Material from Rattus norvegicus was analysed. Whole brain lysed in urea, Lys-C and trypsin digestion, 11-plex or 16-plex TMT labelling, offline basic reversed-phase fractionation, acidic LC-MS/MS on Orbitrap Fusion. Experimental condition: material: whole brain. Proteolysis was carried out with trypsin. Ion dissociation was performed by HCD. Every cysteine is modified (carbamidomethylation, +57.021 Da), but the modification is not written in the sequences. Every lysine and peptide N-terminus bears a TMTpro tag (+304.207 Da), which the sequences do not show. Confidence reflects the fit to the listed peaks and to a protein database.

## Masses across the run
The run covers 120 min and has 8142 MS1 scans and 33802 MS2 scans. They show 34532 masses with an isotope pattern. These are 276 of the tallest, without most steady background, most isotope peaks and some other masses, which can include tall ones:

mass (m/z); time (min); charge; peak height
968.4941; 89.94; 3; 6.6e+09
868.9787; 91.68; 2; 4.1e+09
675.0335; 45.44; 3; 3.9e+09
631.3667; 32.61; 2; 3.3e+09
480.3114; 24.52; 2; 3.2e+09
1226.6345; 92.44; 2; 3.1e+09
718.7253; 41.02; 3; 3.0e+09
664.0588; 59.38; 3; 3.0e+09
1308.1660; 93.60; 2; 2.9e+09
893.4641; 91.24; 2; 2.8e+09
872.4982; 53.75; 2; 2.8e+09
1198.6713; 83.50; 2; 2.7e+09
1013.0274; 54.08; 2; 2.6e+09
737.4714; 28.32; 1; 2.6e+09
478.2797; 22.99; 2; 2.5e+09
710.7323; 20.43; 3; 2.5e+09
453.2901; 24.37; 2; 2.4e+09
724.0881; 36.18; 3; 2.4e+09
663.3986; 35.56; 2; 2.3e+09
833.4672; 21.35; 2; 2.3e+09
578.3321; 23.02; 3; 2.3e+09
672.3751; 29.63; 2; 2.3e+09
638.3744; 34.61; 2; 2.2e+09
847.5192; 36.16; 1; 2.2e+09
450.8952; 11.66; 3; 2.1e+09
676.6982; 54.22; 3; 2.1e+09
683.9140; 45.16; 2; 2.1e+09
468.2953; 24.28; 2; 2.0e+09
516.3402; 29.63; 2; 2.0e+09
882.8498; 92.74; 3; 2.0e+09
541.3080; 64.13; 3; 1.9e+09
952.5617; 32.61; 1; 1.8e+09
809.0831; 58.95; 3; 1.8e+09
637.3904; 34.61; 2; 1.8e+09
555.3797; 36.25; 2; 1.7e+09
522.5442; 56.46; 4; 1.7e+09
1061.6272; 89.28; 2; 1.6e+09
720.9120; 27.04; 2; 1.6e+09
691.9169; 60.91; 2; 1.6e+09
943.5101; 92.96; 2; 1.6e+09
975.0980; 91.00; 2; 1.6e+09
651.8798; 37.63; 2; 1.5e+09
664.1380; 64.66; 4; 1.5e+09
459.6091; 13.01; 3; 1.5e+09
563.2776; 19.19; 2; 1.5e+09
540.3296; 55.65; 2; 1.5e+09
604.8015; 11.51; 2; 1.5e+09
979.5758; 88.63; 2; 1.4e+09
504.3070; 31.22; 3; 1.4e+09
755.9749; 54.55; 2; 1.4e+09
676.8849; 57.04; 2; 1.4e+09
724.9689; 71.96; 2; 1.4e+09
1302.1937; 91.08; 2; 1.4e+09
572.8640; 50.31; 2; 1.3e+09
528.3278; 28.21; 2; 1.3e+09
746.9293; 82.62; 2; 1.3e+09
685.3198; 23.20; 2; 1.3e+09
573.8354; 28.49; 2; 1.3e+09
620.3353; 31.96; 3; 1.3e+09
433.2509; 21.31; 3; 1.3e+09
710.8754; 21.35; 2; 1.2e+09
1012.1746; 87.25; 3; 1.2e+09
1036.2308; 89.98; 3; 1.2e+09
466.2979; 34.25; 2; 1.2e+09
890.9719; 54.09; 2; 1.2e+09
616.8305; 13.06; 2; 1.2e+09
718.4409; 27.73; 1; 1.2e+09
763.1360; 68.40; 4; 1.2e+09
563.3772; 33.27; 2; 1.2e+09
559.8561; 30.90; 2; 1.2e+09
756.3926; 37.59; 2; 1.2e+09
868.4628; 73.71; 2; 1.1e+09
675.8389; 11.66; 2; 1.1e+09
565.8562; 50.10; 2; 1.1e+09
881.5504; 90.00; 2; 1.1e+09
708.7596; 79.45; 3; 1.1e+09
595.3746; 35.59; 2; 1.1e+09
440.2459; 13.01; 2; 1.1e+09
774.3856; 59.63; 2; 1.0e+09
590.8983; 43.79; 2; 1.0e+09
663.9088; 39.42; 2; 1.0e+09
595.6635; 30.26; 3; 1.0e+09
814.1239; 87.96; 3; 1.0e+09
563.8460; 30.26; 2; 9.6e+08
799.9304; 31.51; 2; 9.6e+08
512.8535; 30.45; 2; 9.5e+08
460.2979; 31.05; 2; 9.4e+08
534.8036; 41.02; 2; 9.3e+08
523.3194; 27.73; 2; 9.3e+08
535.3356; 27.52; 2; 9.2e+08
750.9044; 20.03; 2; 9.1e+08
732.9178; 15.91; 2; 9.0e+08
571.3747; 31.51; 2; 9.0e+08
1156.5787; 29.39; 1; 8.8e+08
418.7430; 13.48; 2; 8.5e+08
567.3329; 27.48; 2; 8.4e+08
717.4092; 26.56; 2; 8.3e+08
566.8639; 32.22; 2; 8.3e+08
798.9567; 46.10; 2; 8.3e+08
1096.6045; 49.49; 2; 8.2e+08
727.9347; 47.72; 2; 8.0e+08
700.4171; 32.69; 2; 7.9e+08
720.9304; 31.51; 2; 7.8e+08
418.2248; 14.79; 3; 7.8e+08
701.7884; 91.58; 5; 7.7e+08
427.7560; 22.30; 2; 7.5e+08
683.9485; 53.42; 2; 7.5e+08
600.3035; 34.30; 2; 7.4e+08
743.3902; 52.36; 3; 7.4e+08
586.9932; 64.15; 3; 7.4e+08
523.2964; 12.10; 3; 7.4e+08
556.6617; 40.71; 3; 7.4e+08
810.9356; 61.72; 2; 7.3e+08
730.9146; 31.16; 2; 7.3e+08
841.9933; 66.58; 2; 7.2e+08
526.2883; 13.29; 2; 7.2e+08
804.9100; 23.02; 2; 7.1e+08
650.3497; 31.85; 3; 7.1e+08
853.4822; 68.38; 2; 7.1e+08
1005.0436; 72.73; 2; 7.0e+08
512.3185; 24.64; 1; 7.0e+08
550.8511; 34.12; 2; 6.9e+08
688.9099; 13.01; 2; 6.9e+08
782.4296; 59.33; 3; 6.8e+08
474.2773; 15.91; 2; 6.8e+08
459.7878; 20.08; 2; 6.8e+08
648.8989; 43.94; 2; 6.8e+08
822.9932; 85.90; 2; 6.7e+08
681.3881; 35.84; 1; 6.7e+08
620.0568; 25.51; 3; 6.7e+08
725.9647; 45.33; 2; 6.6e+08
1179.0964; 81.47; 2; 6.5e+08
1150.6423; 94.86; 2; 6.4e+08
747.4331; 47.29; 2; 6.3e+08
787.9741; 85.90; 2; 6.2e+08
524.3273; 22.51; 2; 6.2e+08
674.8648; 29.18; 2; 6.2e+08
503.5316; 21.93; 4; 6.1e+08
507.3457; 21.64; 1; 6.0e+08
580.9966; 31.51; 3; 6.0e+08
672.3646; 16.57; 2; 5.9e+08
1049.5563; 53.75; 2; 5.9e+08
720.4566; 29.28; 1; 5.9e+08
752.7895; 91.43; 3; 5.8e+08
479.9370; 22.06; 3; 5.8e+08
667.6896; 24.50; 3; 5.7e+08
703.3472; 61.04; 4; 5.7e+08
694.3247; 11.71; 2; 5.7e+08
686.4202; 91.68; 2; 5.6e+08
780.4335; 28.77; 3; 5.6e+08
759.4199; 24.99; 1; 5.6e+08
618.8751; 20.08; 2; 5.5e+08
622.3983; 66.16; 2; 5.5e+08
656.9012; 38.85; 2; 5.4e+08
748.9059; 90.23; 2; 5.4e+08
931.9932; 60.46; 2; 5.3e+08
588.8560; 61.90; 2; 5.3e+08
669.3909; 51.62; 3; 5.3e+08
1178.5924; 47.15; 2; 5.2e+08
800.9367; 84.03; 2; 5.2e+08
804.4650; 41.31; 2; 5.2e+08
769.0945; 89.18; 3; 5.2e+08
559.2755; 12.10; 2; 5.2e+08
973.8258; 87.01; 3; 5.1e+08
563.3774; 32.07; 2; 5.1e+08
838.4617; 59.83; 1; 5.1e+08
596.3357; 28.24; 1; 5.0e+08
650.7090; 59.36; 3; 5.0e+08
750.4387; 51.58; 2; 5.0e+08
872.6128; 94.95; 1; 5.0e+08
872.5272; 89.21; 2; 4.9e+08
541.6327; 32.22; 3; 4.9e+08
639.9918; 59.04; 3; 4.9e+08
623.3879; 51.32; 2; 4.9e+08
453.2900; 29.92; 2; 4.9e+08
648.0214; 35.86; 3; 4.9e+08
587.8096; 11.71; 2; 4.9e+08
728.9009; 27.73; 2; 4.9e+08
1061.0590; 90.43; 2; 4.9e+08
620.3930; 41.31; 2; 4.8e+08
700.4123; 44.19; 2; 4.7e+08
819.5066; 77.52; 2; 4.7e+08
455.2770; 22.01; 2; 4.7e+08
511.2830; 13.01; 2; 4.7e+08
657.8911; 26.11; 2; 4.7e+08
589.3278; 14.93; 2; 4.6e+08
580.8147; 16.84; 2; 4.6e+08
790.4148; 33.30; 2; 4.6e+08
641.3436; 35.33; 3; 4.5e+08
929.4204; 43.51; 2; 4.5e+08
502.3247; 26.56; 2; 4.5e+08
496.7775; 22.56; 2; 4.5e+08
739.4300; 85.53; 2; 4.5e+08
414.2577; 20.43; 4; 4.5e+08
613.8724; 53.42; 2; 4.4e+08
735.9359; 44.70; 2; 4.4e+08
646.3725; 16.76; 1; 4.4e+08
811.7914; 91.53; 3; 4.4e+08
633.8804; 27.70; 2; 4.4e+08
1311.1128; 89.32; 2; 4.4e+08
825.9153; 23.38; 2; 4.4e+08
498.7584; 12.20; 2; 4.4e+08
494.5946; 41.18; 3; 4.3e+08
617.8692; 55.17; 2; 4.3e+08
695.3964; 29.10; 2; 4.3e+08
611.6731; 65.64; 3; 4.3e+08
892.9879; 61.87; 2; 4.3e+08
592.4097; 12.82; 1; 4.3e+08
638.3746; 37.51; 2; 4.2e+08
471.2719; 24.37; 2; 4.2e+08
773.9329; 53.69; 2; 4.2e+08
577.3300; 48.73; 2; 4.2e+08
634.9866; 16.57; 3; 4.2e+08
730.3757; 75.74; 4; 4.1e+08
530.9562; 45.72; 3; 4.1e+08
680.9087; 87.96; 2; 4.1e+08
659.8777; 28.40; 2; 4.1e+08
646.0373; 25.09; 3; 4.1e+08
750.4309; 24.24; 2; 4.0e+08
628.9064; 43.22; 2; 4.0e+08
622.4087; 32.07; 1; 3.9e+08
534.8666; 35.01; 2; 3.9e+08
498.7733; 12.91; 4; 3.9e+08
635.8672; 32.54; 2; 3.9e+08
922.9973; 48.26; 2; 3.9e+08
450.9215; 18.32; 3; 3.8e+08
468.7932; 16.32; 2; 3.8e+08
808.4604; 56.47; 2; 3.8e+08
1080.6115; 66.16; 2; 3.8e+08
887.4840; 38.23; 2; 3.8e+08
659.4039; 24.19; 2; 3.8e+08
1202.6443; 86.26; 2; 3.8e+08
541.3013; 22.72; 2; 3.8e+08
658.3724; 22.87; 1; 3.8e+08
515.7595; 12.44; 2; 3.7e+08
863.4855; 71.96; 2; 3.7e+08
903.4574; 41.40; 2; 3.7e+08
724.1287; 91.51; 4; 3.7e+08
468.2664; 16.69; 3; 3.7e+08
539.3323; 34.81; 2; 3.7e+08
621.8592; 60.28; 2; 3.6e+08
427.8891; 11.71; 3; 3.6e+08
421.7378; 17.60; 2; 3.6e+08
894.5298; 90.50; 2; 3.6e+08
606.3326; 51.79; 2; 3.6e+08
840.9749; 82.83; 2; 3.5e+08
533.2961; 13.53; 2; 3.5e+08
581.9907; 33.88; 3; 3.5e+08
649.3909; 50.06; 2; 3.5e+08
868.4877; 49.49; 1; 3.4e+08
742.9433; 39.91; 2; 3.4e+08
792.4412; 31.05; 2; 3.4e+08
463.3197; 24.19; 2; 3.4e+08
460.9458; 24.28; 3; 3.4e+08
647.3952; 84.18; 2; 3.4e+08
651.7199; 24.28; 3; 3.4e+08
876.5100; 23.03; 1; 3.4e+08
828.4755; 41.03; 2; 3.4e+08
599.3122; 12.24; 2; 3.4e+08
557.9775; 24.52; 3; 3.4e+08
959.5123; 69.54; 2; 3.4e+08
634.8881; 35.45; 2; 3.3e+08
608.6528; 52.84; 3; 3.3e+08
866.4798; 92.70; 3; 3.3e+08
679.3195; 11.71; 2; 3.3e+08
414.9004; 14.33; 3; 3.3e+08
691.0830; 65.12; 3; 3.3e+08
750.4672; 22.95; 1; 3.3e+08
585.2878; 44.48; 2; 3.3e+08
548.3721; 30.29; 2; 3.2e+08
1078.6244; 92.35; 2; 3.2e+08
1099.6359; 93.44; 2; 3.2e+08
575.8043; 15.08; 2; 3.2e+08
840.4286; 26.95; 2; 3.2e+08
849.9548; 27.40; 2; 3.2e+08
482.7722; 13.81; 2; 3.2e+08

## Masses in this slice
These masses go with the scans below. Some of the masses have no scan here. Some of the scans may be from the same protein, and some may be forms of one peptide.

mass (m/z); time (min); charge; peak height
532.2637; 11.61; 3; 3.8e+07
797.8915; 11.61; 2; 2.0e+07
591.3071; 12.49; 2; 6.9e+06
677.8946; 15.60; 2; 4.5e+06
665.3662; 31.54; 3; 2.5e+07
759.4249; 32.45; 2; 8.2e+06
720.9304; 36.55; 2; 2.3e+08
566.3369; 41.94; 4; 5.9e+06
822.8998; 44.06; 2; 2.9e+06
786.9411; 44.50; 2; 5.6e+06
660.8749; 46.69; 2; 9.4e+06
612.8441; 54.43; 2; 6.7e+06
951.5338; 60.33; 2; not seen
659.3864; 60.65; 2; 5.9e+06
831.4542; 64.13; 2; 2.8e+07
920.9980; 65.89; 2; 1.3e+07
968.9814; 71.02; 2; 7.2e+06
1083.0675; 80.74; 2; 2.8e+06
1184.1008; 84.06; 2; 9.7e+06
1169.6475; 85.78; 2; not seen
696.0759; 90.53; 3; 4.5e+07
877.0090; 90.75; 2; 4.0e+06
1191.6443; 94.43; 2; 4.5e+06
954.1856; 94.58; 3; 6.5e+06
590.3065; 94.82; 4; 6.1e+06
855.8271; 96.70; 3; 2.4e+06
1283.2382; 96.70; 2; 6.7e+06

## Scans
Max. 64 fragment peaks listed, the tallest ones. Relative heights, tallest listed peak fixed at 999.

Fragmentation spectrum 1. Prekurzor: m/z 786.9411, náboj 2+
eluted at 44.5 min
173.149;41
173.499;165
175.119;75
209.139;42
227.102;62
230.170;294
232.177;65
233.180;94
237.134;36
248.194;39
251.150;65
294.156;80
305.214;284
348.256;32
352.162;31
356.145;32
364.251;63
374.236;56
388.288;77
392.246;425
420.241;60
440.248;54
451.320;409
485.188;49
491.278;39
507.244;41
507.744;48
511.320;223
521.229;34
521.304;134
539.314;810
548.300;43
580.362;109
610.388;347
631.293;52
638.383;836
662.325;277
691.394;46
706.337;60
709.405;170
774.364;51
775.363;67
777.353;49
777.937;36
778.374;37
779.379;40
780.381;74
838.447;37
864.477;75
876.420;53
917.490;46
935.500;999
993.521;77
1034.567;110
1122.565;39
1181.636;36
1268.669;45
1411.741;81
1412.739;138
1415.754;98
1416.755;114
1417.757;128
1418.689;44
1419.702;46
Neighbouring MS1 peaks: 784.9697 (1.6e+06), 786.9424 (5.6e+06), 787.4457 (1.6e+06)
Sequences that fit:
1. SFVPEEEK [99%]
Interpreted peaks:
* 451.320 = y1
* 580.362 = y2
* 709.405 = y3
* 838.447 = y4
* 935.500 = y5
* 1034.567 = y6
* 1181.636 = y7
* 392.246 = b1
* 539.314 = b2
* 638.383 = b3
* 864.477 = b5
* 993.521 = b6
* 1122.565 = b7
* 691.394 = y3-H2O
* 917.490 = y5-H2O
* 521.304 = b2-H2O
* 364.251 = a1
* 511.320 = a2
* 610.388 = a3
* 777.937 = parent-H2O 2+
* 227.102 = internal PE
* 356.145 = internal PEE
* 485.188 = internal PEEE
* 305.214 = whole tag

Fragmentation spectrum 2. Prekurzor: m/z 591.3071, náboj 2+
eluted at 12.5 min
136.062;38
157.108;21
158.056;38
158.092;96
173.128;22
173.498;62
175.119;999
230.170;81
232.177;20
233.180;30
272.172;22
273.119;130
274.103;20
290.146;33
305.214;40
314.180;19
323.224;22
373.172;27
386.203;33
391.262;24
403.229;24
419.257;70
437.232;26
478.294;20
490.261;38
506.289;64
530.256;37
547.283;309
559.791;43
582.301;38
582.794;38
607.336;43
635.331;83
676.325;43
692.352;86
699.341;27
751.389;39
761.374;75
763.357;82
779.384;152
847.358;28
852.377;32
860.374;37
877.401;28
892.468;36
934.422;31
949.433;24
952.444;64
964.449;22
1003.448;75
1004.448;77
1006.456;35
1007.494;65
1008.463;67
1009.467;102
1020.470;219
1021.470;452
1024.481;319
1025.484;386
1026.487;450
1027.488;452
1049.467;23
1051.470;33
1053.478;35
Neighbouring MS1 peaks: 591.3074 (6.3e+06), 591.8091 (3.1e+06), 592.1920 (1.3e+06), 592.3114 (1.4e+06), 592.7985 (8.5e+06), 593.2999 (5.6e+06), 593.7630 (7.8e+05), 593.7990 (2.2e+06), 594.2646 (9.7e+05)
Sequences that fit:
1. NSEGSLDR [99%]
Interpreted peaks:
* 175.119 = y1
* 290.146 = y2
* 403.229 = y3
* 490.261 = y4
* 547.283 = y5
* 676.325 = y6
* 763.357 = y7
* 419.257 = b1
* 506.289 = b2
* 635.331 = b3
* 692.352 = b4
* 779.384 = b5
* 892.468 = b6
* 1007.494 = b7
* 157.108 = y1-H2O
* 158.092 = y1-NH3
* 273.119 = y2-NH3
* 386.203 = y3-NH3
* 530.256 = y5-NH3
* 761.374 = b5-H2O
* 391.262 = a1
* 478.294 = a2
* 607.336 = a3
* 751.389 = a5
* 582.301 = parent-H2O 2+
* 582.794 = parent-NH3 2+
* 274.103 = internal SEG
* 373.172 = internal GSLD
* 305.214 = whole tag

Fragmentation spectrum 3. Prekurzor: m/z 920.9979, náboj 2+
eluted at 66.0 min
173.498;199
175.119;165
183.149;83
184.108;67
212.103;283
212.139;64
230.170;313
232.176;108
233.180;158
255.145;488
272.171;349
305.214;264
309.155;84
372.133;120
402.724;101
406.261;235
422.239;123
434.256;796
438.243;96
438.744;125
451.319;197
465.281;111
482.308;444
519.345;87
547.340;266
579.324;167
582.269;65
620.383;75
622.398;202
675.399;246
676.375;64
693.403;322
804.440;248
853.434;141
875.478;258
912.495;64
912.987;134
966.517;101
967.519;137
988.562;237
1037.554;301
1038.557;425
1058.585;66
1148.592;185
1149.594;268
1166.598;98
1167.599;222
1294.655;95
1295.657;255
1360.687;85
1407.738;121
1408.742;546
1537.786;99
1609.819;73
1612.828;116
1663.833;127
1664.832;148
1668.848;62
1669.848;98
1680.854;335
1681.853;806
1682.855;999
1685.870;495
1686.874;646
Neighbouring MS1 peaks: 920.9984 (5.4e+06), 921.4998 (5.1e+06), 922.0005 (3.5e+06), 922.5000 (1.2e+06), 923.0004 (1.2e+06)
Sequences that fit:
1. ELQEALCPNPLPR [99%]
Interpreted peaks:
* 175.119 = y1
* 272.171 = y2
* 482.308 = y4
* 693.403 = y6
* 853.434 = y7
* 966.517 = y8
* 1037.554 = y9
* 1166.598 = y10
* 1294.655 = y11
* 1407.738 = y12
* 434.256 = b1
* 547.340 = b2
* 675.399 = b3
* 804.440 = b4
* 875.478 = b5
* 988.562 = b6
* 1148.592 = b7
* 255.145 = y2-NH3
* 465.281 = y4-NH3
* 579.324 = y5-NH3
* 676.375 = y6-NH3
* 406.261 = a1
* 519.345 = a2
* 184.108 = internal PN-CO
* 212.103 = internal PN
* 309.155 = internal PNP
* 372.133 = internal CPN
* 422.239 = internal PNPL
* 305.214 = whole tag

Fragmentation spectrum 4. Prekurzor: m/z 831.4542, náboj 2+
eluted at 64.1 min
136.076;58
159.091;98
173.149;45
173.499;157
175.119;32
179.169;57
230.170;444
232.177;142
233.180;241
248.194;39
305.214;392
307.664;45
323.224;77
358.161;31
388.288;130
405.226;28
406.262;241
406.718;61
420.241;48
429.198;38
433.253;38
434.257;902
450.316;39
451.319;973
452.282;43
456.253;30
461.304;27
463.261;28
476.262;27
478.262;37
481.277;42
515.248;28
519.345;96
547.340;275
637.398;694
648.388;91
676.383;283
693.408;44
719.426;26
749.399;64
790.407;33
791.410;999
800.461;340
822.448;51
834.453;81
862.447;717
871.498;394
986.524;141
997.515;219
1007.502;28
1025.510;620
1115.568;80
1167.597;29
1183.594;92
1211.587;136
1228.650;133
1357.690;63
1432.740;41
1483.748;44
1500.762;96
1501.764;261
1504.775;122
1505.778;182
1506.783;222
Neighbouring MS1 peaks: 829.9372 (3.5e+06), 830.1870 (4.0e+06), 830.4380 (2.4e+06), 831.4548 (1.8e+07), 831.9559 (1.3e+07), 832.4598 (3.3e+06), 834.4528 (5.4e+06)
Sequences that fit:
1. ELEDAYWK [99%]
Interpreted peaks:
* 451.319 = y1
* 637.398 = y2
* 800.461 = y3
* 871.498 = y4
* 986.524 = y5
* 1115.568 = y6
* 1228.650 = y7
* 434.257 = b1
* 547.340 = b2
* 676.383 = b3
* 791.410 = b4
* 862.447 = b5
* 1025.510 = b6
* 1211.587 = b7
* 1007.502 = b6-H2O
* 406.262 = a1
* 519.345 = a2
* 648.388 = a3
* 834.453 = a5
* 997.515 = a6
* 1183.594 = a7
* 822.448 = parent-H2O 2+
* 358.161 = internal LED
* 429.198 = internal LEDA
* 136.076 = imm Y
* 159.091 = imm W
* 305.214 = whole tag

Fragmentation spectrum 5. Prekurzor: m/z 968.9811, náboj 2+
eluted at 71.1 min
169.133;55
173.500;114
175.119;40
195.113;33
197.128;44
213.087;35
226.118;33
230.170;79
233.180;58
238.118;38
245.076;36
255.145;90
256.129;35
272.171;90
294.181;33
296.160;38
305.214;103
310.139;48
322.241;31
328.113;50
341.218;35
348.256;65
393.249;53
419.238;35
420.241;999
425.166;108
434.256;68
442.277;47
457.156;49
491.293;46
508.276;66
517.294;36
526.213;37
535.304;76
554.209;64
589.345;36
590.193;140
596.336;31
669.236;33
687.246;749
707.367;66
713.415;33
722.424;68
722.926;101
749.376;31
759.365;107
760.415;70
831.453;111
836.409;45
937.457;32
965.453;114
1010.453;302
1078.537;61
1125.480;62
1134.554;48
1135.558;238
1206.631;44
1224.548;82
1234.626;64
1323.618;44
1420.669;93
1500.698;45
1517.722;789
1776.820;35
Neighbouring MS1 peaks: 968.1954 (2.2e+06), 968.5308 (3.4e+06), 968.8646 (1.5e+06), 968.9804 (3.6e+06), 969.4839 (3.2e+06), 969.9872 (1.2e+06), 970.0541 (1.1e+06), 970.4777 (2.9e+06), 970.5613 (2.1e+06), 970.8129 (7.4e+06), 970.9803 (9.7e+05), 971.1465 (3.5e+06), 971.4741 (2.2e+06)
Sequences that fit:
1. DPPVVDCTCFGLPR [99%]
Interpreted peaks:
* 175.119 = y1
* 272.171 = y2
* 442.277 = y4
* 589.345 = y5
* 749.376 = y6
* 1010.453 = y8
* 1125.480 = y9
* 1224.548 = y10
* 1323.618 = y11
* 1420.669 = y12
* 1517.722 = y13
* 759.365 = y13 2+
* 420.241 = b1
* 517.294 = b2
* 713.415 = b4
* 255.145 = y2-NH3
* 1500.698 = y13-NH3
* 596.336 = b3-H2O
* 169.133 = internal PV-CO
* 195.113 = internal PP
* 197.128 = internal PV
* 294.181 = internal PPV
* 393.249 = internal PPVV
* 508.276 = internal PPVVD
* 305.214 = whole tag

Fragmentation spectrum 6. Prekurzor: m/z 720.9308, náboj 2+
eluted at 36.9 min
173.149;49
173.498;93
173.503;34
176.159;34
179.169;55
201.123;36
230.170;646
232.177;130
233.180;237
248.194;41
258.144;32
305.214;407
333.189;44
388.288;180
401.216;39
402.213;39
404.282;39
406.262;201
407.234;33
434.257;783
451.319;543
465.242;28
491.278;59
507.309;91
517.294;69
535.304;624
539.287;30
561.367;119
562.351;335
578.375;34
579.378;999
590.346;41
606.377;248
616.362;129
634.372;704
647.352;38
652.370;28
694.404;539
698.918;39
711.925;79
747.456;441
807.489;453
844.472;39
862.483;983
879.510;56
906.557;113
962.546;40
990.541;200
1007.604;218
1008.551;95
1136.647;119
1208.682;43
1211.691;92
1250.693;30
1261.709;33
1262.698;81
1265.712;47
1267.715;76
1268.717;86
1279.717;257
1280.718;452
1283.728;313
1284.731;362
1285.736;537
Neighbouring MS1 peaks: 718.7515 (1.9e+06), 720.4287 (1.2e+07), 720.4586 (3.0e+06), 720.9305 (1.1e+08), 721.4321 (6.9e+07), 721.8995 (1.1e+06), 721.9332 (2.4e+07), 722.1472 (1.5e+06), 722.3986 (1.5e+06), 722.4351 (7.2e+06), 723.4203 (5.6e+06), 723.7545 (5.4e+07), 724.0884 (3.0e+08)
Sequences that fit:
1. ETVLDQK [99%]
Interpreted peaks:
* 451.319 = y1
* 579.378 = y2
* 694.404 = y3
* 807.489 = y4
* 906.557 = y5
* 1007.604 = y6
* 434.257 = b1
* 535.304 = b2
* 634.372 = b3
* 747.456 = b4
* 862.483 = b5
* 990.541 = b6
* 561.367 = y2-H2O
* 562.351 = y2-NH3
* 517.294 = b2-H2O
* 616.362 = b3-H2O
* 844.472 = b5-H2O
* 406.262 = a1
* 507.309 = a2
* 606.377 = a3
* 962.546 = a6
* 711.925 = parent-H2O 2+
* 201.123 = internal TV
* 305.214 = whole tag

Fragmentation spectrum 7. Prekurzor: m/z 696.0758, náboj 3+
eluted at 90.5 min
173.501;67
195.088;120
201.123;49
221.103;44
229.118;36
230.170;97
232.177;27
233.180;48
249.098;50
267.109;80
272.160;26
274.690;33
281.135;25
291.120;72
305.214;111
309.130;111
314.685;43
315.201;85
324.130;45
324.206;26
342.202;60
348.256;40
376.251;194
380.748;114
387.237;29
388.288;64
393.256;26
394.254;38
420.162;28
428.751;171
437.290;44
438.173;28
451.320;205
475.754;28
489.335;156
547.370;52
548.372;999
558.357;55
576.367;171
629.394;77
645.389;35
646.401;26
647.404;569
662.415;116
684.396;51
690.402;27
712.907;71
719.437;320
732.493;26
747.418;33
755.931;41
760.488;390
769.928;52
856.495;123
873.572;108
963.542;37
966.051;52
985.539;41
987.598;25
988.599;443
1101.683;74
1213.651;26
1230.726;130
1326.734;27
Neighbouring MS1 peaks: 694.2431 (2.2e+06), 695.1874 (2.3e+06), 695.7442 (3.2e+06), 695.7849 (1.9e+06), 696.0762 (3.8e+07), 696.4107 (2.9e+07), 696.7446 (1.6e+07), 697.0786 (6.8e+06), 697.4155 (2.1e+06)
Sequences that fit:
1. ALSAILDIEHGNPK [99%]
Interpreted peaks:
* 451.320 = y1
* 548.372 = y2
* 274.690 = y2 2+
* 662.415 = y3
* 719.437 = y4
* 856.495 = y5
* 428.751 = y5 2+
* 985.539 = y6
* 1213.651 = y8
* 1326.734 = y9
* 755.931 = y11 2+
* 376.251 = b1
* 489.335 = b2
* 576.367 = b3
* 647.404 = b4
* 760.488 = b5
* 873.572 = b6
* 988.599 = b7
* 1101.683 = b8
* 1230.726 = b9
* 684.396 = b10 2+
* 712.907 = b11 2+
* 769.928 = b12 2+
* 645.389 = y3-NH3
* 747.418 = y11-NH3 2+
* 558.357 = b3-H2O
* 629.394 = b4-H2O
* 348.256 = a1
* 732.493 = a5
* 690.402 = parent-NH3 3+
* 195.088 = internal HG
* 201.123 = internal LS
* 229.118 = internal LD
* 249.098 = internal EH-H2O
* 267.109 = internal EH
* 272.160 = internal LSA
* 309.130 = internal HGN
* 324.130 = internal EHG
* 342.202 = internal ILD
* 438.173 = internal EHGN
* 305.214 = whole tag

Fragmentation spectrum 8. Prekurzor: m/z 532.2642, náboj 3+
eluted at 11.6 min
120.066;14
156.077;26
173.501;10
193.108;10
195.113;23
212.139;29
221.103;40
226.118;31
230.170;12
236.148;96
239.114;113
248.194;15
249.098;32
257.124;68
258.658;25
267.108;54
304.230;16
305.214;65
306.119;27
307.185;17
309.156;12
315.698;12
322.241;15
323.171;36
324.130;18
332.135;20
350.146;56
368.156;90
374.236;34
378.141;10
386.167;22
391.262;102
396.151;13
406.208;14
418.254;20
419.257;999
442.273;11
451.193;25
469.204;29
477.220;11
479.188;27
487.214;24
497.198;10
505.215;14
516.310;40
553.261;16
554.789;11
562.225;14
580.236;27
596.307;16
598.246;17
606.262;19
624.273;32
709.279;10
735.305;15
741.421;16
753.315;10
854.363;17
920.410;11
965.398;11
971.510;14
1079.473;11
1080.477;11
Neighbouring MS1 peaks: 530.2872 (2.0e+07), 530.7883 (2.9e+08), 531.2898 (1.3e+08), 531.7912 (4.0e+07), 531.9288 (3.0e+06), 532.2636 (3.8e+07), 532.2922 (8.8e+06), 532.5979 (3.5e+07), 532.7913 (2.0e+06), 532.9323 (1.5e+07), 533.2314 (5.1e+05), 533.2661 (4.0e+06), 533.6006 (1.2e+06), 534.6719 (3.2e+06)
Sequences that fit:
1. NPPQTEHTEHT [99%]
Interpreted peaks:
* 120.066 = y1
* 257.124 = y2
* 386.167 = y3
* 487.214 = y4
* 624.273 = y5
* 753.315 = y6
* 854.363 = y7
* 1079.473 = y9
* 419.257 = b1
* 516.310 = b2
* 741.421 = b4
* 971.510 = b6
* 554.789 = b7 2+
* 239.114 = y2-H2O
* 368.156 = y3-H2O
* 469.204 = y4-H2O
* 606.262 = y5-H2O
* 735.305 = y6-H2O
* 965.398 = y8-NH3
* 596.307 = b8-H2O 2+
* 391.262 = a1
* 195.113 = internal PP
* 226.118 = internal PQ
* 249.098 = internal EH-H2O
* 267.108 = internal EH
* 323.171 = internal PPQ
* 497.198 = internal EHTE
* 505.215 = internal HTEH
* 553.261 = internal PPQTE
* 305.214 = whole tag
* 1080.477 = y9 isotope

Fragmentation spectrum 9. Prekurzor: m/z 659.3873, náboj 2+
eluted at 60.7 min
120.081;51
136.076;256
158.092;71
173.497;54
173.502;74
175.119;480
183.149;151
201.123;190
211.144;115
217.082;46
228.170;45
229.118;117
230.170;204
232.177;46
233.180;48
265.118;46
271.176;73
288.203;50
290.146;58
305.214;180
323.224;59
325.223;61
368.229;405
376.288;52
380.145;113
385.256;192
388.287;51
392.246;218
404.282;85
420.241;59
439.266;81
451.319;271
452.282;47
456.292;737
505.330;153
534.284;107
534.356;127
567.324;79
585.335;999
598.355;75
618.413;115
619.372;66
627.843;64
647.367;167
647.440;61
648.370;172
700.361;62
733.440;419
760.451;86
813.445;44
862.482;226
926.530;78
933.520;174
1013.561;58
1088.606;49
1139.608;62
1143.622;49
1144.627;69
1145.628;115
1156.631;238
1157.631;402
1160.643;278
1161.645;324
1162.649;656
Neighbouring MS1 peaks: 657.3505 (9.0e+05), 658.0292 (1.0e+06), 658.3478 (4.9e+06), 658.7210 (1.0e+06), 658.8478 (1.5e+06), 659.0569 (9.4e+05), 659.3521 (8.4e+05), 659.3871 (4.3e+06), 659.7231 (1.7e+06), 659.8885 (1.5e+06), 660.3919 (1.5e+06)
Sequences that fit:
1. SILDEAPLR [99%]
Interpreted peaks:
* 175.119 = y1
* 288.203 = y2
* 385.256 = y3
* 456.292 = y4
* 585.335 = y5
* 700.361 = y6
* 813.445 = y7
* 926.530 = y8
* 392.246 = b1
* 505.330 = b2
* 618.413 = b3
* 733.440 = b4
* 862.482 = b5
* 933.520 = b6
* 158.092 = y1-NH3
* 271.176 = y2-NH3
* 368.229 = y3-NH3
* 439.266 = y4-NH3
* 567.324 = y5-H2O
* 183.149 = internal PL-CO
* 201.123 = internal LD-CO
* 211.144 = internal PL
* 229.118 = internal LD
* 305.214 = whole tag

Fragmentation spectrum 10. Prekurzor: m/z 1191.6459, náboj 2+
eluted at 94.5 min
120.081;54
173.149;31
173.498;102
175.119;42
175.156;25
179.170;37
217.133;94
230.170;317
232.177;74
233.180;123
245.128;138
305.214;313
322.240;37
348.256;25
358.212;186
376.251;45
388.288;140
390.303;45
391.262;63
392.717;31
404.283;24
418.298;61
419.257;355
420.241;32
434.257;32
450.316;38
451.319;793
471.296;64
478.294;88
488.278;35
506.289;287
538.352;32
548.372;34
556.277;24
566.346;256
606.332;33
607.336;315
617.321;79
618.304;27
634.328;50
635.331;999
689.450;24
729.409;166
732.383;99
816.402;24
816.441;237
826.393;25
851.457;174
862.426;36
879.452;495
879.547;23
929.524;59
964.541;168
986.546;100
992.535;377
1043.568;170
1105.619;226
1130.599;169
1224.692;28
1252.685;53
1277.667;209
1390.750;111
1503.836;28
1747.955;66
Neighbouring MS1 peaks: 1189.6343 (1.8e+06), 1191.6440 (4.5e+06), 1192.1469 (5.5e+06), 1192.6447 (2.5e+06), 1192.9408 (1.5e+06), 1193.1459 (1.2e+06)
Sequences that fit:
1. NSEPFIIFSGGLSYDK [99%]
Interpreted peaks:
* 451.319 = y1
* 566.346 = y2
* 729.409 = y3
* 816.441 = y4
* 929.524 = y5
* 986.546 = y6
* 1043.568 = y7
* 1130.599 = y8
* 1277.667 = y9
* 1390.750 = y10
* 1503.836 = y11
* 1747.955 = y13
* 419.257 = b1
* 506.289 = b2
* 635.331 = b3
* 732.383 = b4
* 879.452 = b5
* 992.535 = b6
* 1105.619 = b7
* 1252.685 = b8
* 488.278 = b2-H2O
* 617.321 = b3-H2O
* 618.304 = b3-NH3
* 862.426 = b5-NH3
* 391.262 = a1
* 478.294 = a2
* 607.336 = a3
* 851.457 = a5
* 964.541 = a6
* 1224.692 = a8
* 217.133 = internal PF-CO
* 245.128 = internal PF
* 358.212 = internal PFI
* 471.296 = internal PFII
* 120.081 = imm F
* 305.214 = whole tag

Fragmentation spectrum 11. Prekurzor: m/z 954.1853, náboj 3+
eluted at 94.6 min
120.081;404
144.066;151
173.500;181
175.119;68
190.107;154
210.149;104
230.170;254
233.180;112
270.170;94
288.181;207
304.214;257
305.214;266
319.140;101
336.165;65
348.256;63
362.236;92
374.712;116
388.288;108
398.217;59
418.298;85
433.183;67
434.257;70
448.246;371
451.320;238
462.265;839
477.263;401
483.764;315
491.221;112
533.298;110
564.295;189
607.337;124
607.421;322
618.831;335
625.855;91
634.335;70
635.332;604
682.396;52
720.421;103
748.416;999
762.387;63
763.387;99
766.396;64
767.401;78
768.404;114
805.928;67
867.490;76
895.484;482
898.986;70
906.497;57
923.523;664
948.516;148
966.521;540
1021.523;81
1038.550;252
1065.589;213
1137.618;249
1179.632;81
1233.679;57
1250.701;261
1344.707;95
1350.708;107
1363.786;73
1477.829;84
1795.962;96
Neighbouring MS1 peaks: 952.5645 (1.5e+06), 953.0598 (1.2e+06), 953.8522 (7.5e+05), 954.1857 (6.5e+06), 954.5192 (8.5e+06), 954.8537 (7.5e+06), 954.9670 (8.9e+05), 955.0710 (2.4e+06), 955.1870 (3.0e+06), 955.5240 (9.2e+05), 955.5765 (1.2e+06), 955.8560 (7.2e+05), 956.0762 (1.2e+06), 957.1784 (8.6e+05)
Sequences that fit:
1. GDSALFAVNGFNILVDGGSDRK [99%]
Interpreted peaks:
* 451.320 = y1
* 607.421 = y2
* 304.214 = y2 2+
* 923.523 = y6
* 462.265 = y6 2+
* 1038.550 = y7
* 1137.618 = y8
* 1250.701 = y9
* 625.855 = y9 2+
* 1363.786 = y10
* 682.396 = y10 2+
* 1477.829 = y11
* 1795.962 = y14
* 362.236 = b1
* 477.263 = b2
* 564.295 = b3
* 635.332 = b4
* 748.416 = b5
* 895.484 = b6
* 966.521 = b7
* 1065.589 = b8
* 1179.632 = b9
* 906.497 = y6-NH3
* 1021.523 = y7-NH3
* 1233.679 = y9-NH3
* 607.337 = a4
* 720.421 = a5
* 867.490 = a6
* 948.516 = parent-NH3 3+
* 319.140 = internal NGF
* 433.183 = internal NGFN
* 120.081 = imm F
* 305.214 = whole tag

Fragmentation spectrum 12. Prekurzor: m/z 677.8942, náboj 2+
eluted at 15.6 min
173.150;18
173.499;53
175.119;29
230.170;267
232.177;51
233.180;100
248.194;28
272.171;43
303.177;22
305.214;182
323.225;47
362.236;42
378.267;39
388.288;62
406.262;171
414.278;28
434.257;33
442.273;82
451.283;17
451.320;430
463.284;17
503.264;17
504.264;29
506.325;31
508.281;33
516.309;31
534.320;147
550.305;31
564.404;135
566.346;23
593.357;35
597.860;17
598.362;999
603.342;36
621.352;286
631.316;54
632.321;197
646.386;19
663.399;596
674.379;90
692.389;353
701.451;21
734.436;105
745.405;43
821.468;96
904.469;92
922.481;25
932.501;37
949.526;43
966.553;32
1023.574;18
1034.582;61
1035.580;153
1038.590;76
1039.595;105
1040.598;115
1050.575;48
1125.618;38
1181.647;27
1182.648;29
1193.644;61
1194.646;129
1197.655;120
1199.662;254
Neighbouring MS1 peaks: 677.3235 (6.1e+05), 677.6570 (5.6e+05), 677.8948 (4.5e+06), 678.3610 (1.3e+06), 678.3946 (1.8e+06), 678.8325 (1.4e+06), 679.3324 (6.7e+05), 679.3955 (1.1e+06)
Sequences that fit:
1. TQSAPDK [99%]
Interpreted peaks:
* 451.320 = y1
* 566.346 = y2
* 663.399 = y3
* 734.436 = y4
* 821.468 = y5
* 949.526 = y6
* 406.262 = b1
* 534.320 = b2
* 621.352 = b3
* 692.389 = b4
* 904.469 = b6
* 932.501 = y6-NH3
* 516.309 = b2-H2O
* 603.342 = b3-H2O
* 674.379 = b4-H2O
* 378.267 = a1
* 506.325 = a2
* 593.357 = a3
* 305.214 = whole tag

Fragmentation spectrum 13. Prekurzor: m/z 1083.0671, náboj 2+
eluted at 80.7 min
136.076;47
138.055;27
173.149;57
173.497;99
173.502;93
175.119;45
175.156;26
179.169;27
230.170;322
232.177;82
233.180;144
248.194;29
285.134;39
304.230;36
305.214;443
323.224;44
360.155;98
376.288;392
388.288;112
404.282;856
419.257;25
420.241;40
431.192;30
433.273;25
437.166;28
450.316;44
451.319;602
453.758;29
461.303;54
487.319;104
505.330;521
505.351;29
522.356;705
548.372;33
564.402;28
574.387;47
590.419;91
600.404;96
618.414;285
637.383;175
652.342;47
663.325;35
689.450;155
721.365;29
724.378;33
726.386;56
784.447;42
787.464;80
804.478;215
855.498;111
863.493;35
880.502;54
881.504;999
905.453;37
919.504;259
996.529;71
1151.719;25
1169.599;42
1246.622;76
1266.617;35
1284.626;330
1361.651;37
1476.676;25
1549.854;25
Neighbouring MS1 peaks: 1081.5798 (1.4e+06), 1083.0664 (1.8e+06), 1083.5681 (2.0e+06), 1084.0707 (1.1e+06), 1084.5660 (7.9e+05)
Sequences that fit:
1. VTIADDYSDPFDAK [99%]
Interpreted peaks:
* 451.319 = y1
* 522.356 = y2
* 637.383 = y3
* 784.447 = y4
* 881.504 = y5
* 996.529 = y6
* 1246.622 = y8
* 1361.651 = y9
* 1476.676 = y10
* 404.282 = b1
* 505.330 = b2
* 618.414 = b3
* 689.450 = b4
* 804.478 = b5
* 919.504 = b6
* 1169.599 = b8
* 1284.626 = b9
* 863.493 = y5-H2O
* 487.319 = b2-H2O
* 600.404 = b3-H2O
* 1266.617 = b9-H2O
* 376.288 = a1
* 590.419 = a3
* 360.155 = internal DPF
* 431.192 = internal PFDA
* 136.076 = imm Y
* 305.214 = whole tag

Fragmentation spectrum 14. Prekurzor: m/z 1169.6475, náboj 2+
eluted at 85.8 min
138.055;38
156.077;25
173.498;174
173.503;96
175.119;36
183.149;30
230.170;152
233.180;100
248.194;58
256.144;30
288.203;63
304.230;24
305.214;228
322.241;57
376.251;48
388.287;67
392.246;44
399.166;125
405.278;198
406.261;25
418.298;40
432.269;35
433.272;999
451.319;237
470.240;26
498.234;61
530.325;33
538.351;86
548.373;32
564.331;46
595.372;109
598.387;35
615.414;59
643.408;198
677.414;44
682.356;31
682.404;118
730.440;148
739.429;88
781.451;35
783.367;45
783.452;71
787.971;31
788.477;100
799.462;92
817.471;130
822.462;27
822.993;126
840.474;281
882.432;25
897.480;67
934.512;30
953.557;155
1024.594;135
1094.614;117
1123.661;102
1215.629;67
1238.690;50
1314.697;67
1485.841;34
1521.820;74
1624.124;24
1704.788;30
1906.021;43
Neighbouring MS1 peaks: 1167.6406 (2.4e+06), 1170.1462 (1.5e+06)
Sequences that fit:
1. QPISSPWDVALGTSGSK [99%]
Interpreted peaks:
* 451.319 = y1
* 538.351 = y2
* 595.372 = y3
* 682.404 = y4
* 783.452 = y5
* 840.474 = y6
* 953.557 = y7
* 1024.594 = y8
* 1123.661 = y9
* 1238.690 = y10
* 1521.820 = y12
* 1906.021 = y16
* 433.272 = b1
* 530.325 = b2
* 643.408 = b3
* 730.440 = b4
* 817.471 = b5
* 1215.629 = b8
* 1314.697 = b9
* 822.462 = y6-H2O
* 799.462 = b5-H2O
* 405.278 = a1
* 615.414 = a3
* 399.166 = internal PWD
* 498.234 = internal PWDV
* 682.356 = internal PWDVAL
* 305.214 = whole tag

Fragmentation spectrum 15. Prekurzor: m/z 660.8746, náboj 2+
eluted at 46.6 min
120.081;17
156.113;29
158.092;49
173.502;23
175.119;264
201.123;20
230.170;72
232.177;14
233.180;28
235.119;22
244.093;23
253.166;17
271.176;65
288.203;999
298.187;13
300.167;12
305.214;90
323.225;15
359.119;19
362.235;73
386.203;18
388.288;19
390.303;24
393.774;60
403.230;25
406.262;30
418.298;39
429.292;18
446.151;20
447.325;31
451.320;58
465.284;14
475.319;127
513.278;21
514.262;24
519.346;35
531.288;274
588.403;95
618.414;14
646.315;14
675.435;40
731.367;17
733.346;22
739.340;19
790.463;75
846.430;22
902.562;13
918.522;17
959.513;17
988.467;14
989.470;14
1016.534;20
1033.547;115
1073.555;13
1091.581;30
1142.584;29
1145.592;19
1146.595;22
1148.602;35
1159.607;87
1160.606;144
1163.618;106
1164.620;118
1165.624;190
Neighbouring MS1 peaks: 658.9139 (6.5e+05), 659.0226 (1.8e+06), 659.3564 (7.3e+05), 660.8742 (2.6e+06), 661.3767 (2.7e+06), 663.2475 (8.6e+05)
Sequences that fit:
1. GLLSDQDLR [99%]
Interpreted peaks:
* 175.119 = y1
* 288.203 = y2
* 403.230 = y3
* 531.288 = y4
* 646.315 = y5
* 733.346 = y6
* 846.430 = y7
* 959.513 = y8
* 362.235 = b1
* 475.319 = b2
* 588.403 = b3
* 675.435 = b4
* 790.463 = b5
* 918.522 = b6
* 1033.547 = b7
* 158.092 = y1-NH3
* 271.176 = y2-NH3
* 386.203 = y3-NH3
* 513.278 = y4-H2O
* 514.262 = y4-NH3
* 447.325 = a2
* 201.123 = internal LS
* 244.093 = internal DQ
* 359.119 = internal DQD
* 446.151 = internal SDQD
* 305.214 = whole tag

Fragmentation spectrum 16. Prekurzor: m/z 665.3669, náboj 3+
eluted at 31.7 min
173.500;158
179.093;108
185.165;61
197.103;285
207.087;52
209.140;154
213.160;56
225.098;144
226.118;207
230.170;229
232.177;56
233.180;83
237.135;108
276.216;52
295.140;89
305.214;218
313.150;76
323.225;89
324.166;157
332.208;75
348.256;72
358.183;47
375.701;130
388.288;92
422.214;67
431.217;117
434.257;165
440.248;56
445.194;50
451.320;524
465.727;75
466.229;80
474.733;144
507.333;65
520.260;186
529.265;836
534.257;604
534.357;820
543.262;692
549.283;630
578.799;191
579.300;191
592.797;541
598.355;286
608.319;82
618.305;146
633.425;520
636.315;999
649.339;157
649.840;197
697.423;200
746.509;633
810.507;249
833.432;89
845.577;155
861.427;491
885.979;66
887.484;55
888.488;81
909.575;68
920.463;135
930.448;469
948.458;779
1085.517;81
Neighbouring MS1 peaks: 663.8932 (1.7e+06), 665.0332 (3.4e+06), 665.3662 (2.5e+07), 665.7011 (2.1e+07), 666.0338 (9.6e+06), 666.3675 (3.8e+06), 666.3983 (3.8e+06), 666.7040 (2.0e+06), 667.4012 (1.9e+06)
Sequences that fit:
1. EDSPQSHVLVM(+15.99)K [99%]
Interpreted peaks:
* 451.320 = y1
* 598.355 = y2
* 697.423 = y3
* 810.507 = y4
* 909.575 = y5
* 434.257 = b1
* 549.283 = b2
* 636.315 = b3
* 861.427 = b5
* 948.458 = b6
* 1085.517 = b7
* 543.262 = b7 2+
* 592.797 = b8 2+
* 649.339 = b9 2+
* 534.357 = y2-CH4SO
* 633.425 = y3-CH4SO
* 746.509 = y4-CH4SO
* 845.577 = y5-CH4SO
* 618.305 = b3-H2O
* 930.448 = b6-H2O
* 534.257 = b7-H2O 2+
* 608.319 = a3
* 833.432 = a5
* 920.463 = a6
* 185.165 = internal VL-CO
* 197.103 = internal SH-CO
* 207.087 = internal SH-H2O
* 209.140 = internal HV-CO
* 213.160 = internal VL
* 225.098 = internal SH
* 226.118 = internal PQ
* 237.135 = internal HV
* 295.140 = internal SPQ-H2O
* 313.150 = internal SPQ
* 324.166 = internal SHV
* 305.214 = whole tag
* 649.840 = b9 2+ isotope

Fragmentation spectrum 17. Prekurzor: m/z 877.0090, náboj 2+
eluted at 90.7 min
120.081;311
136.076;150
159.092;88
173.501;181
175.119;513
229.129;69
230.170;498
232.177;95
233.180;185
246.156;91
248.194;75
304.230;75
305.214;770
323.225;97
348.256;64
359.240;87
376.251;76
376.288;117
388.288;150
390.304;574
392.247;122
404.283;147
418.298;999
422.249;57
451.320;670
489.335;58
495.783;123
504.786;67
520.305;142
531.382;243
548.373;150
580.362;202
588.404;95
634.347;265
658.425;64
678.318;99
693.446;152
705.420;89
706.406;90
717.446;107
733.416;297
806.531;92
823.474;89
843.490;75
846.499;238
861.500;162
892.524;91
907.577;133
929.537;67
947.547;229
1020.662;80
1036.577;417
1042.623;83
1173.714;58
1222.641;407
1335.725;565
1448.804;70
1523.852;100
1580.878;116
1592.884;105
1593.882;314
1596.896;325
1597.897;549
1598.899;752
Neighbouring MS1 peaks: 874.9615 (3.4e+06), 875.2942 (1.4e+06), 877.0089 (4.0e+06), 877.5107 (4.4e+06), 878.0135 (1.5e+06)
Sequences that fit:
1. ILGEGSFSTVVLAR [99%]
Interpreted peaks:
* 175.119 = y1
* 246.156 = y2
* 359.240 = y3
* 658.425 = y6
* 892.524 = y8
* 1036.577 = y10
* 1222.641 = y12
* 1335.725 = y13
* 418.298 = b1
* 531.382 = b2
* 588.404 = b3
* 717.446 = b4
* 861.500 = b6
* 229.129 = y2-NH3
* 843.490 = b6-H2O
* 390.304 = a1
* 120.081 = imm F
* 305.214 = whole tag

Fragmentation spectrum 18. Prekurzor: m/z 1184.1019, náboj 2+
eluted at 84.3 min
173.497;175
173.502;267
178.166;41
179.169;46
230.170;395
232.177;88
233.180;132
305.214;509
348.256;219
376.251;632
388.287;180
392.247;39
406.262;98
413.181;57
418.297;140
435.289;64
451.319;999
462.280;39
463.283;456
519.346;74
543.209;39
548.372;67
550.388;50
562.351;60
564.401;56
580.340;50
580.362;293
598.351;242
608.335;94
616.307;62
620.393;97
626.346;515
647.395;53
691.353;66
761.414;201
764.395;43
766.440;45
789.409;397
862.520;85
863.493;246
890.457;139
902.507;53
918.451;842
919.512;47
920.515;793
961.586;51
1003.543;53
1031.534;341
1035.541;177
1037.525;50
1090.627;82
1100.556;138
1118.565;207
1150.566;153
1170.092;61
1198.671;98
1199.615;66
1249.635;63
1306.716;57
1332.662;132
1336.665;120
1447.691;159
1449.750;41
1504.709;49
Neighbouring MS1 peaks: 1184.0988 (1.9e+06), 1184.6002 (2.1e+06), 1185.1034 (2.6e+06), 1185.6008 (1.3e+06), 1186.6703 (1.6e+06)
Sequences that fit:
1. ASYYEISVDDGPWEK [99%]
Interpreted peaks:
* 451.319 = y1
* 580.362 = y2
* 766.440 = y3
* 863.493 = y4
* 920.515 = y5
* 1035.541 = y6
* 1150.566 = y7
* 1249.635 = y8
* 1336.665 = y9
* 1449.750 = y10
* 376.251 = b1
* 463.283 = b2
* 626.346 = b3
* 789.409 = b4
* 918.451 = b5
* 1031.534 = b6
* 1118.565 = b7
* 1332.662 = b9
* 1447.691 = b10
* 1504.709 = b11
* 562.351 = y2-H2O
* 902.507 = y5-H2O
* 608.335 = b3-H2O
* 1100.556 = b7-H2O
* 1199.615 = b8-H2O
* 348.256 = a1
* 435.289 = a2
* 598.351 = a3
* 761.414 = a4
* 890.457 = a5
* 1003.543 = a6
* 413.181 = internal PWE
* 543.209 = internal SYYE
* 305.214 = whole tag

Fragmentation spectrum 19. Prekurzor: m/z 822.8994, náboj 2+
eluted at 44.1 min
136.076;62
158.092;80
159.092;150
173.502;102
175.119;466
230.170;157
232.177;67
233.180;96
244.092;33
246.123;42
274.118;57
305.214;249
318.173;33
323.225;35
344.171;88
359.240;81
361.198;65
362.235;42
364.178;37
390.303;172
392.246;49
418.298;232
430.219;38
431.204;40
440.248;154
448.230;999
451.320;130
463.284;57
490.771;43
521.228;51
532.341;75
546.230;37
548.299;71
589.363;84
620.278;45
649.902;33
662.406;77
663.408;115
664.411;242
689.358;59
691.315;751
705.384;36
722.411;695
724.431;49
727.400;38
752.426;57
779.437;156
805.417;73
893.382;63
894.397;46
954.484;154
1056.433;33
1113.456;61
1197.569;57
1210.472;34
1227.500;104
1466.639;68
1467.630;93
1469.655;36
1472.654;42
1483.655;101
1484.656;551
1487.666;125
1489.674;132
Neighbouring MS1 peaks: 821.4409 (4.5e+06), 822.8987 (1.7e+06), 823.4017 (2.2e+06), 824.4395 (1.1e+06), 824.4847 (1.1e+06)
Sequences that fit:
1. LNGYSDAGDSWR [99%]
Interpreted peaks:
* 175.119 = y1
* 361.198 = y2
* 448.230 = y3
* 620.278 = y5
* 691.315 = y6
* 893.382 = y8
* 1056.433 = y9
* 1113.456 = y10
* 1227.500 = y11
* 418.298 = b1
* 532.341 = b2
* 589.363 = b3
* 752.426 = b4
* 954.484 = b6
* 1197.569 = b9
* 158.092 = y1-NH3
* 344.171 = y2-NH3
* 430.219 = y3-H2O
* 431.204 = y3-NH3
* 546.230 = y4-NH3
* 1210.472 = y11-NH3
* 390.303 = a1
* 724.431 = a4
* 244.092 = internal DAG
* 246.123 = internal SW-CO
* 274.118 = internal SW
* 136.076 = imm Y
* 159.092 = imm W
* 305.214 = whole tag

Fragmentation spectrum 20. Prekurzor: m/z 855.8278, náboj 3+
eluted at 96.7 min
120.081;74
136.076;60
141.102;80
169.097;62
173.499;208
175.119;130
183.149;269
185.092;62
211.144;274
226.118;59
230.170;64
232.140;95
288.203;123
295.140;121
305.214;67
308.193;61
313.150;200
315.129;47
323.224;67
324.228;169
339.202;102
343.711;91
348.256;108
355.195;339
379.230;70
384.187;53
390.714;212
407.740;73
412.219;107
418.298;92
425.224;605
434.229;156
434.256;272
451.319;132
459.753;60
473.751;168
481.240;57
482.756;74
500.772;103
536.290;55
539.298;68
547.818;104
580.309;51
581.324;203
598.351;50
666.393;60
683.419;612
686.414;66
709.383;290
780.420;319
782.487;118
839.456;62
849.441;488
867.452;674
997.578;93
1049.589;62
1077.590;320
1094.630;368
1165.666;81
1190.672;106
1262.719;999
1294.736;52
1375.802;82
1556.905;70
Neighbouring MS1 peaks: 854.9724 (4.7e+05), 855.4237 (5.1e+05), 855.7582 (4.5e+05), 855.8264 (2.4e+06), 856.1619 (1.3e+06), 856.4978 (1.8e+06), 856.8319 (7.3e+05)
Sequences that fit:
1. EFQASPLLLPAPSQVPQLLGR [99%]
Interpreted peaks:
* 175.119 = y1
* 232.140 = y2
* 683.419 = y6
* 782.487 = y7
* 997.578 = y9
* 1094.630 = y10
* 547.818 = y10 2+
* 1165.666 = y11
* 1262.719 = y12
* 1375.802 = y13
* 434.256 = b1
* 581.324 = b2
* 709.383 = b3
* 780.420 = b4
* 867.452 = b5
* 1077.590 = b7
* 1190.672 = b8
* 666.393 = y6-NH3
* 849.441 = b5-H2O
* 839.456 = a5
* 1049.589 = a7
* 141.102 = internal PA-CO
* 169.097 = internal PA
* 183.149 = internal PL-CO
* 185.092 = internal SP
* 211.144 = internal PL
* 226.118 = internal PQ
* 295.140 = internal PSQ-H2O
* 313.150 = internal PSQ
* 324.228 = internal PLL
* 339.202 = internal PQL
* 384.187 = internal QASP
* 412.219 = internal PSQV
* 481.240 = internal PAPSQ
* 580.309 = internal PAPSQV
* 120.081 = imm F
* 305.214 = whole tag

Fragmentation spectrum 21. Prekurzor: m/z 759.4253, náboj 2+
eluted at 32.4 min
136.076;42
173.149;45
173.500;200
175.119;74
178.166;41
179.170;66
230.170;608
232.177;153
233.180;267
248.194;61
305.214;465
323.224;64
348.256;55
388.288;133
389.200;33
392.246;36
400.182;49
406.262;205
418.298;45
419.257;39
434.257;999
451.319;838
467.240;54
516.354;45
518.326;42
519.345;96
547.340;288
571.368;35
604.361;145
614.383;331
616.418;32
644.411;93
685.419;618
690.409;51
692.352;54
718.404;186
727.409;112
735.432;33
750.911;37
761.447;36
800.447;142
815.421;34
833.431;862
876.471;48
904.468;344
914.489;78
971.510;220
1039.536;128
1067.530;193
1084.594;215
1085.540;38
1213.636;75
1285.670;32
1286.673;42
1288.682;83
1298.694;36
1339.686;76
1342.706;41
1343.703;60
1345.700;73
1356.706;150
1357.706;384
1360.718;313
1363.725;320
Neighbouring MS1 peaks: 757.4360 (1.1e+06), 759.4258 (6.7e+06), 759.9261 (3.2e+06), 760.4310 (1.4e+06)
Sequences that fit:
1. ELGNDAYK [99%]
Interpreted peaks:
* 451.319 = y1
* 614.383 = y2
* 685.419 = y3
* 800.447 = y4
* 914.489 = y5
* 971.510 = y6
* 1084.594 = y7
* 434.257 = b1
* 547.340 = b2
* 604.361 = b3
* 718.404 = b4
* 833.431 = b5
* 904.468 = b6
* 1067.530 = b7
* 815.421 = b5-H2O
* 406.262 = a1
* 519.345 = a2
* 690.409 = a4
* 876.471 = a6
* 1039.536 = a7
* 750.911 = parent-NH3 2+
* 400.182 = internal LGND
* 136.076 = imm Y
* 305.214 = whole tag

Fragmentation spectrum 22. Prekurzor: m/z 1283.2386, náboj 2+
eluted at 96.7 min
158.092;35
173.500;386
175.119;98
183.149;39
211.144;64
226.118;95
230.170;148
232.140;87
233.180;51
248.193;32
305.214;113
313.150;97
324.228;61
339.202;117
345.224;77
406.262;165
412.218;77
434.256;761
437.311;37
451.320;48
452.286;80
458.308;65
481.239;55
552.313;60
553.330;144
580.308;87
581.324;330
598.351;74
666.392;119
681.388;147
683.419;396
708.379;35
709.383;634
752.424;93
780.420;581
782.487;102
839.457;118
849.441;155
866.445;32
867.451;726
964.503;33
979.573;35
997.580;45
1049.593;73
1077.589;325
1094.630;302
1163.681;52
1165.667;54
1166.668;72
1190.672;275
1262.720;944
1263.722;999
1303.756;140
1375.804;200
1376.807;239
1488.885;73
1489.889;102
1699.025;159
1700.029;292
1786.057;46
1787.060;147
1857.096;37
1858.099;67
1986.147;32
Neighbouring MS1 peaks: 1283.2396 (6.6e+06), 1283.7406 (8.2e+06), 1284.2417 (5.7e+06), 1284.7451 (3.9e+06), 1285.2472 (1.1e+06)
Same neutral mass as scan 20, in a different charge state and at about the same time. Recurring here: that scan's y2, y6, y7, y9, y10, y11, y12 and y13.
Sequences that fit:
1. EFQASPLLLPAPSQVPQLLGR [99%]
Interpreted peaks:
* 175.119 = y1
* 232.140 = y2
* 345.224 = y3
* 458.308 = y4
* 683.419 = y6
* 782.487 = y7
* 997.580 = y9
* 1094.630 = y10
* 1165.667 = y11
* 1262.720 = y12
* 1375.804 = y13
* 1488.885 = y14
* 1699.025 = y16
* 1786.057 = y17
* 1857.096 = y18
* 434.256 = b1
* 581.324 = b2
* 709.383 = b3
* 780.420 = b4
* 867.451 = b5
* 964.503 = b6
* 1077.589 = b7
* 1190.672 = b8
* 1303.756 = b9
* 158.092 = y1-NH3
* 666.392 = y6-NH3
* 979.573 = y9-H2O
* 849.441 = b5-H2O
* 406.262 = a1
* 553.330 = a2
* 681.388 = a3
* 752.424 = a4
* 839.457 = a5
* 1049.593 = a7
* 183.149 = internal PL-CO
* 211.144 = internal PL
* 226.118 = internal PQ
* 313.150 = internal PSQ
* 324.228 = internal PLL
* 339.202 = internal PQL
* 412.218 = internal PSQV
* 437.311 = internal PLLL
* 452.286 = internal PQLL
* 481.239 = internal PAPSQ
* 580.308 = internal PAPSQV
* 305.214 = whole tag
* 1166.668 = y11 isotope
* 1263.722 = y12 isotope
* 1376.807 = y13 isotope
* 1489.889 = y14 isotope
* 1700.029 = y16 isotope
* 1858.099 = y18 isotope

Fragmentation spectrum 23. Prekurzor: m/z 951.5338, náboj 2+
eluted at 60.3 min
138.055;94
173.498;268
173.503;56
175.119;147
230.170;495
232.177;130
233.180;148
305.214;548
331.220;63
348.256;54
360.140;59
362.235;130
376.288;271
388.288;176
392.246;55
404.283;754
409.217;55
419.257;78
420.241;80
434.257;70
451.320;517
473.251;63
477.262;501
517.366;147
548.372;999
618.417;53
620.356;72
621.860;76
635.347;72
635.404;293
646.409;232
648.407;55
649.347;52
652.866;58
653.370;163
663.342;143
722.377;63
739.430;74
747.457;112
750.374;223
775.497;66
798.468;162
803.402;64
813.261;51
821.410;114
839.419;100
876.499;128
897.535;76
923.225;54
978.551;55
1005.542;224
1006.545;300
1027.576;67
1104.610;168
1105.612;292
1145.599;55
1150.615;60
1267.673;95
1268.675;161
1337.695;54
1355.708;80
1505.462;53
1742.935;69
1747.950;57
Sequences that fit:
1. VLETEEVYSPK [99%]
Interpreted peaks:
* 451.320 = y1
* 548.372 = y2
* 635.404 = y3
* 798.468 = y4
* 897.535 = y5
* 404.283 = b1
* 517.366 = b2
* 646.409 = b3
* 747.457 = b4
* 876.499 = b5
* 1005.542 = b6
* 1104.610 = b7
* 1267.673 = b8
* 376.288 = a1
* 618.417 = a3
* 360.140 = internal ETE
* 305.214 = whole tag

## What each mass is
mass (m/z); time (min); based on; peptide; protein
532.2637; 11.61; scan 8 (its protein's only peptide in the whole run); NPPQTEHTEHT; Ces1c (rests on one peptide)
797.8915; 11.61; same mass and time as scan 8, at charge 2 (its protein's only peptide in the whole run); NPPQTEHTEHT; Ces1c (rests on one peptide)
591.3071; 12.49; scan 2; NSEGSLDR; Usp11
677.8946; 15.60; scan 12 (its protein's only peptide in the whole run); TQSAPDK; Arhgef11 (rests on one peptide)
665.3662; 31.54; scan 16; EDSPQSHVLVM(+15.99)K; Atp1a2
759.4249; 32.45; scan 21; ELGNDAYK; Stip1
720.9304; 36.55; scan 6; ETVLDQK; Map1a
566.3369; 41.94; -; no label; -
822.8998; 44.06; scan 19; LNGYSDAGDSWR; Ace
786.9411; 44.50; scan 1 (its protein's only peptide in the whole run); SFVPEEEK; Phf14 (rests on one peptide)
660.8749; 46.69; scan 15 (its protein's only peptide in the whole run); GLLSDQDLR; Dnajc30 (rests on one peptide)
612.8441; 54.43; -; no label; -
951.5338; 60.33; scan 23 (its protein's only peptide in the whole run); VLETEEVYSPK; Grk5 (rests on one peptide)
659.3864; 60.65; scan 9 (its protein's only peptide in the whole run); SILDEAPLR; Rabep2 (rests on one peptide)
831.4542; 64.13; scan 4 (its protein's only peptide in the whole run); ELEDAYWK; Ccdc124 (rests on one peptide)
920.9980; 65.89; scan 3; ELQEALCPNPLPR; Hap1
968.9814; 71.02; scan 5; DPPVVDCTCFGLPR; Slc17a7
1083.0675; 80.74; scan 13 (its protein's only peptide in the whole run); VTIADDYSDPFDAK; Shb (rests on one peptide)
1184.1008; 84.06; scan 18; ASYYEISVDDGPWEK; Nadk2
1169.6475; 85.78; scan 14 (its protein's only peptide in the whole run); QPISSPWDVALGTSGSK; Nhlrc2 (rests on one peptide)
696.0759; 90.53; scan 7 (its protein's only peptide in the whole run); ALSAILDIEHGNPK; Pla2g7 (rests on one peptide)
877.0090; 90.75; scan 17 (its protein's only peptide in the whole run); ILGEGSFSTVVLAR; Pdpk1 (rests on one peptide)
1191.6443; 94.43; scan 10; NSEPFIIFSGGLSYDK; Stxbp5l
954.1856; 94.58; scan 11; GDSALFAVNGFNILVDGGSDRK; Map1a
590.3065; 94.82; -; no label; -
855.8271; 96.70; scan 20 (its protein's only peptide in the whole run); EFQASPLLLPAPSQVPQLLGR; Ccdc22 (rests on one peptide)
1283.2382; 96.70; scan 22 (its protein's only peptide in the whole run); EFQASPLLLPAPSQVPQLLGR; Ccdc22 (rests on one peptide)

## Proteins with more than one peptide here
- Scans 6 and 11: 2 peptides of Microtubule-associated protein 1A (Map1a, P34926). These scans cover residues 48-69 and 1561-1567 of its 2774 residues.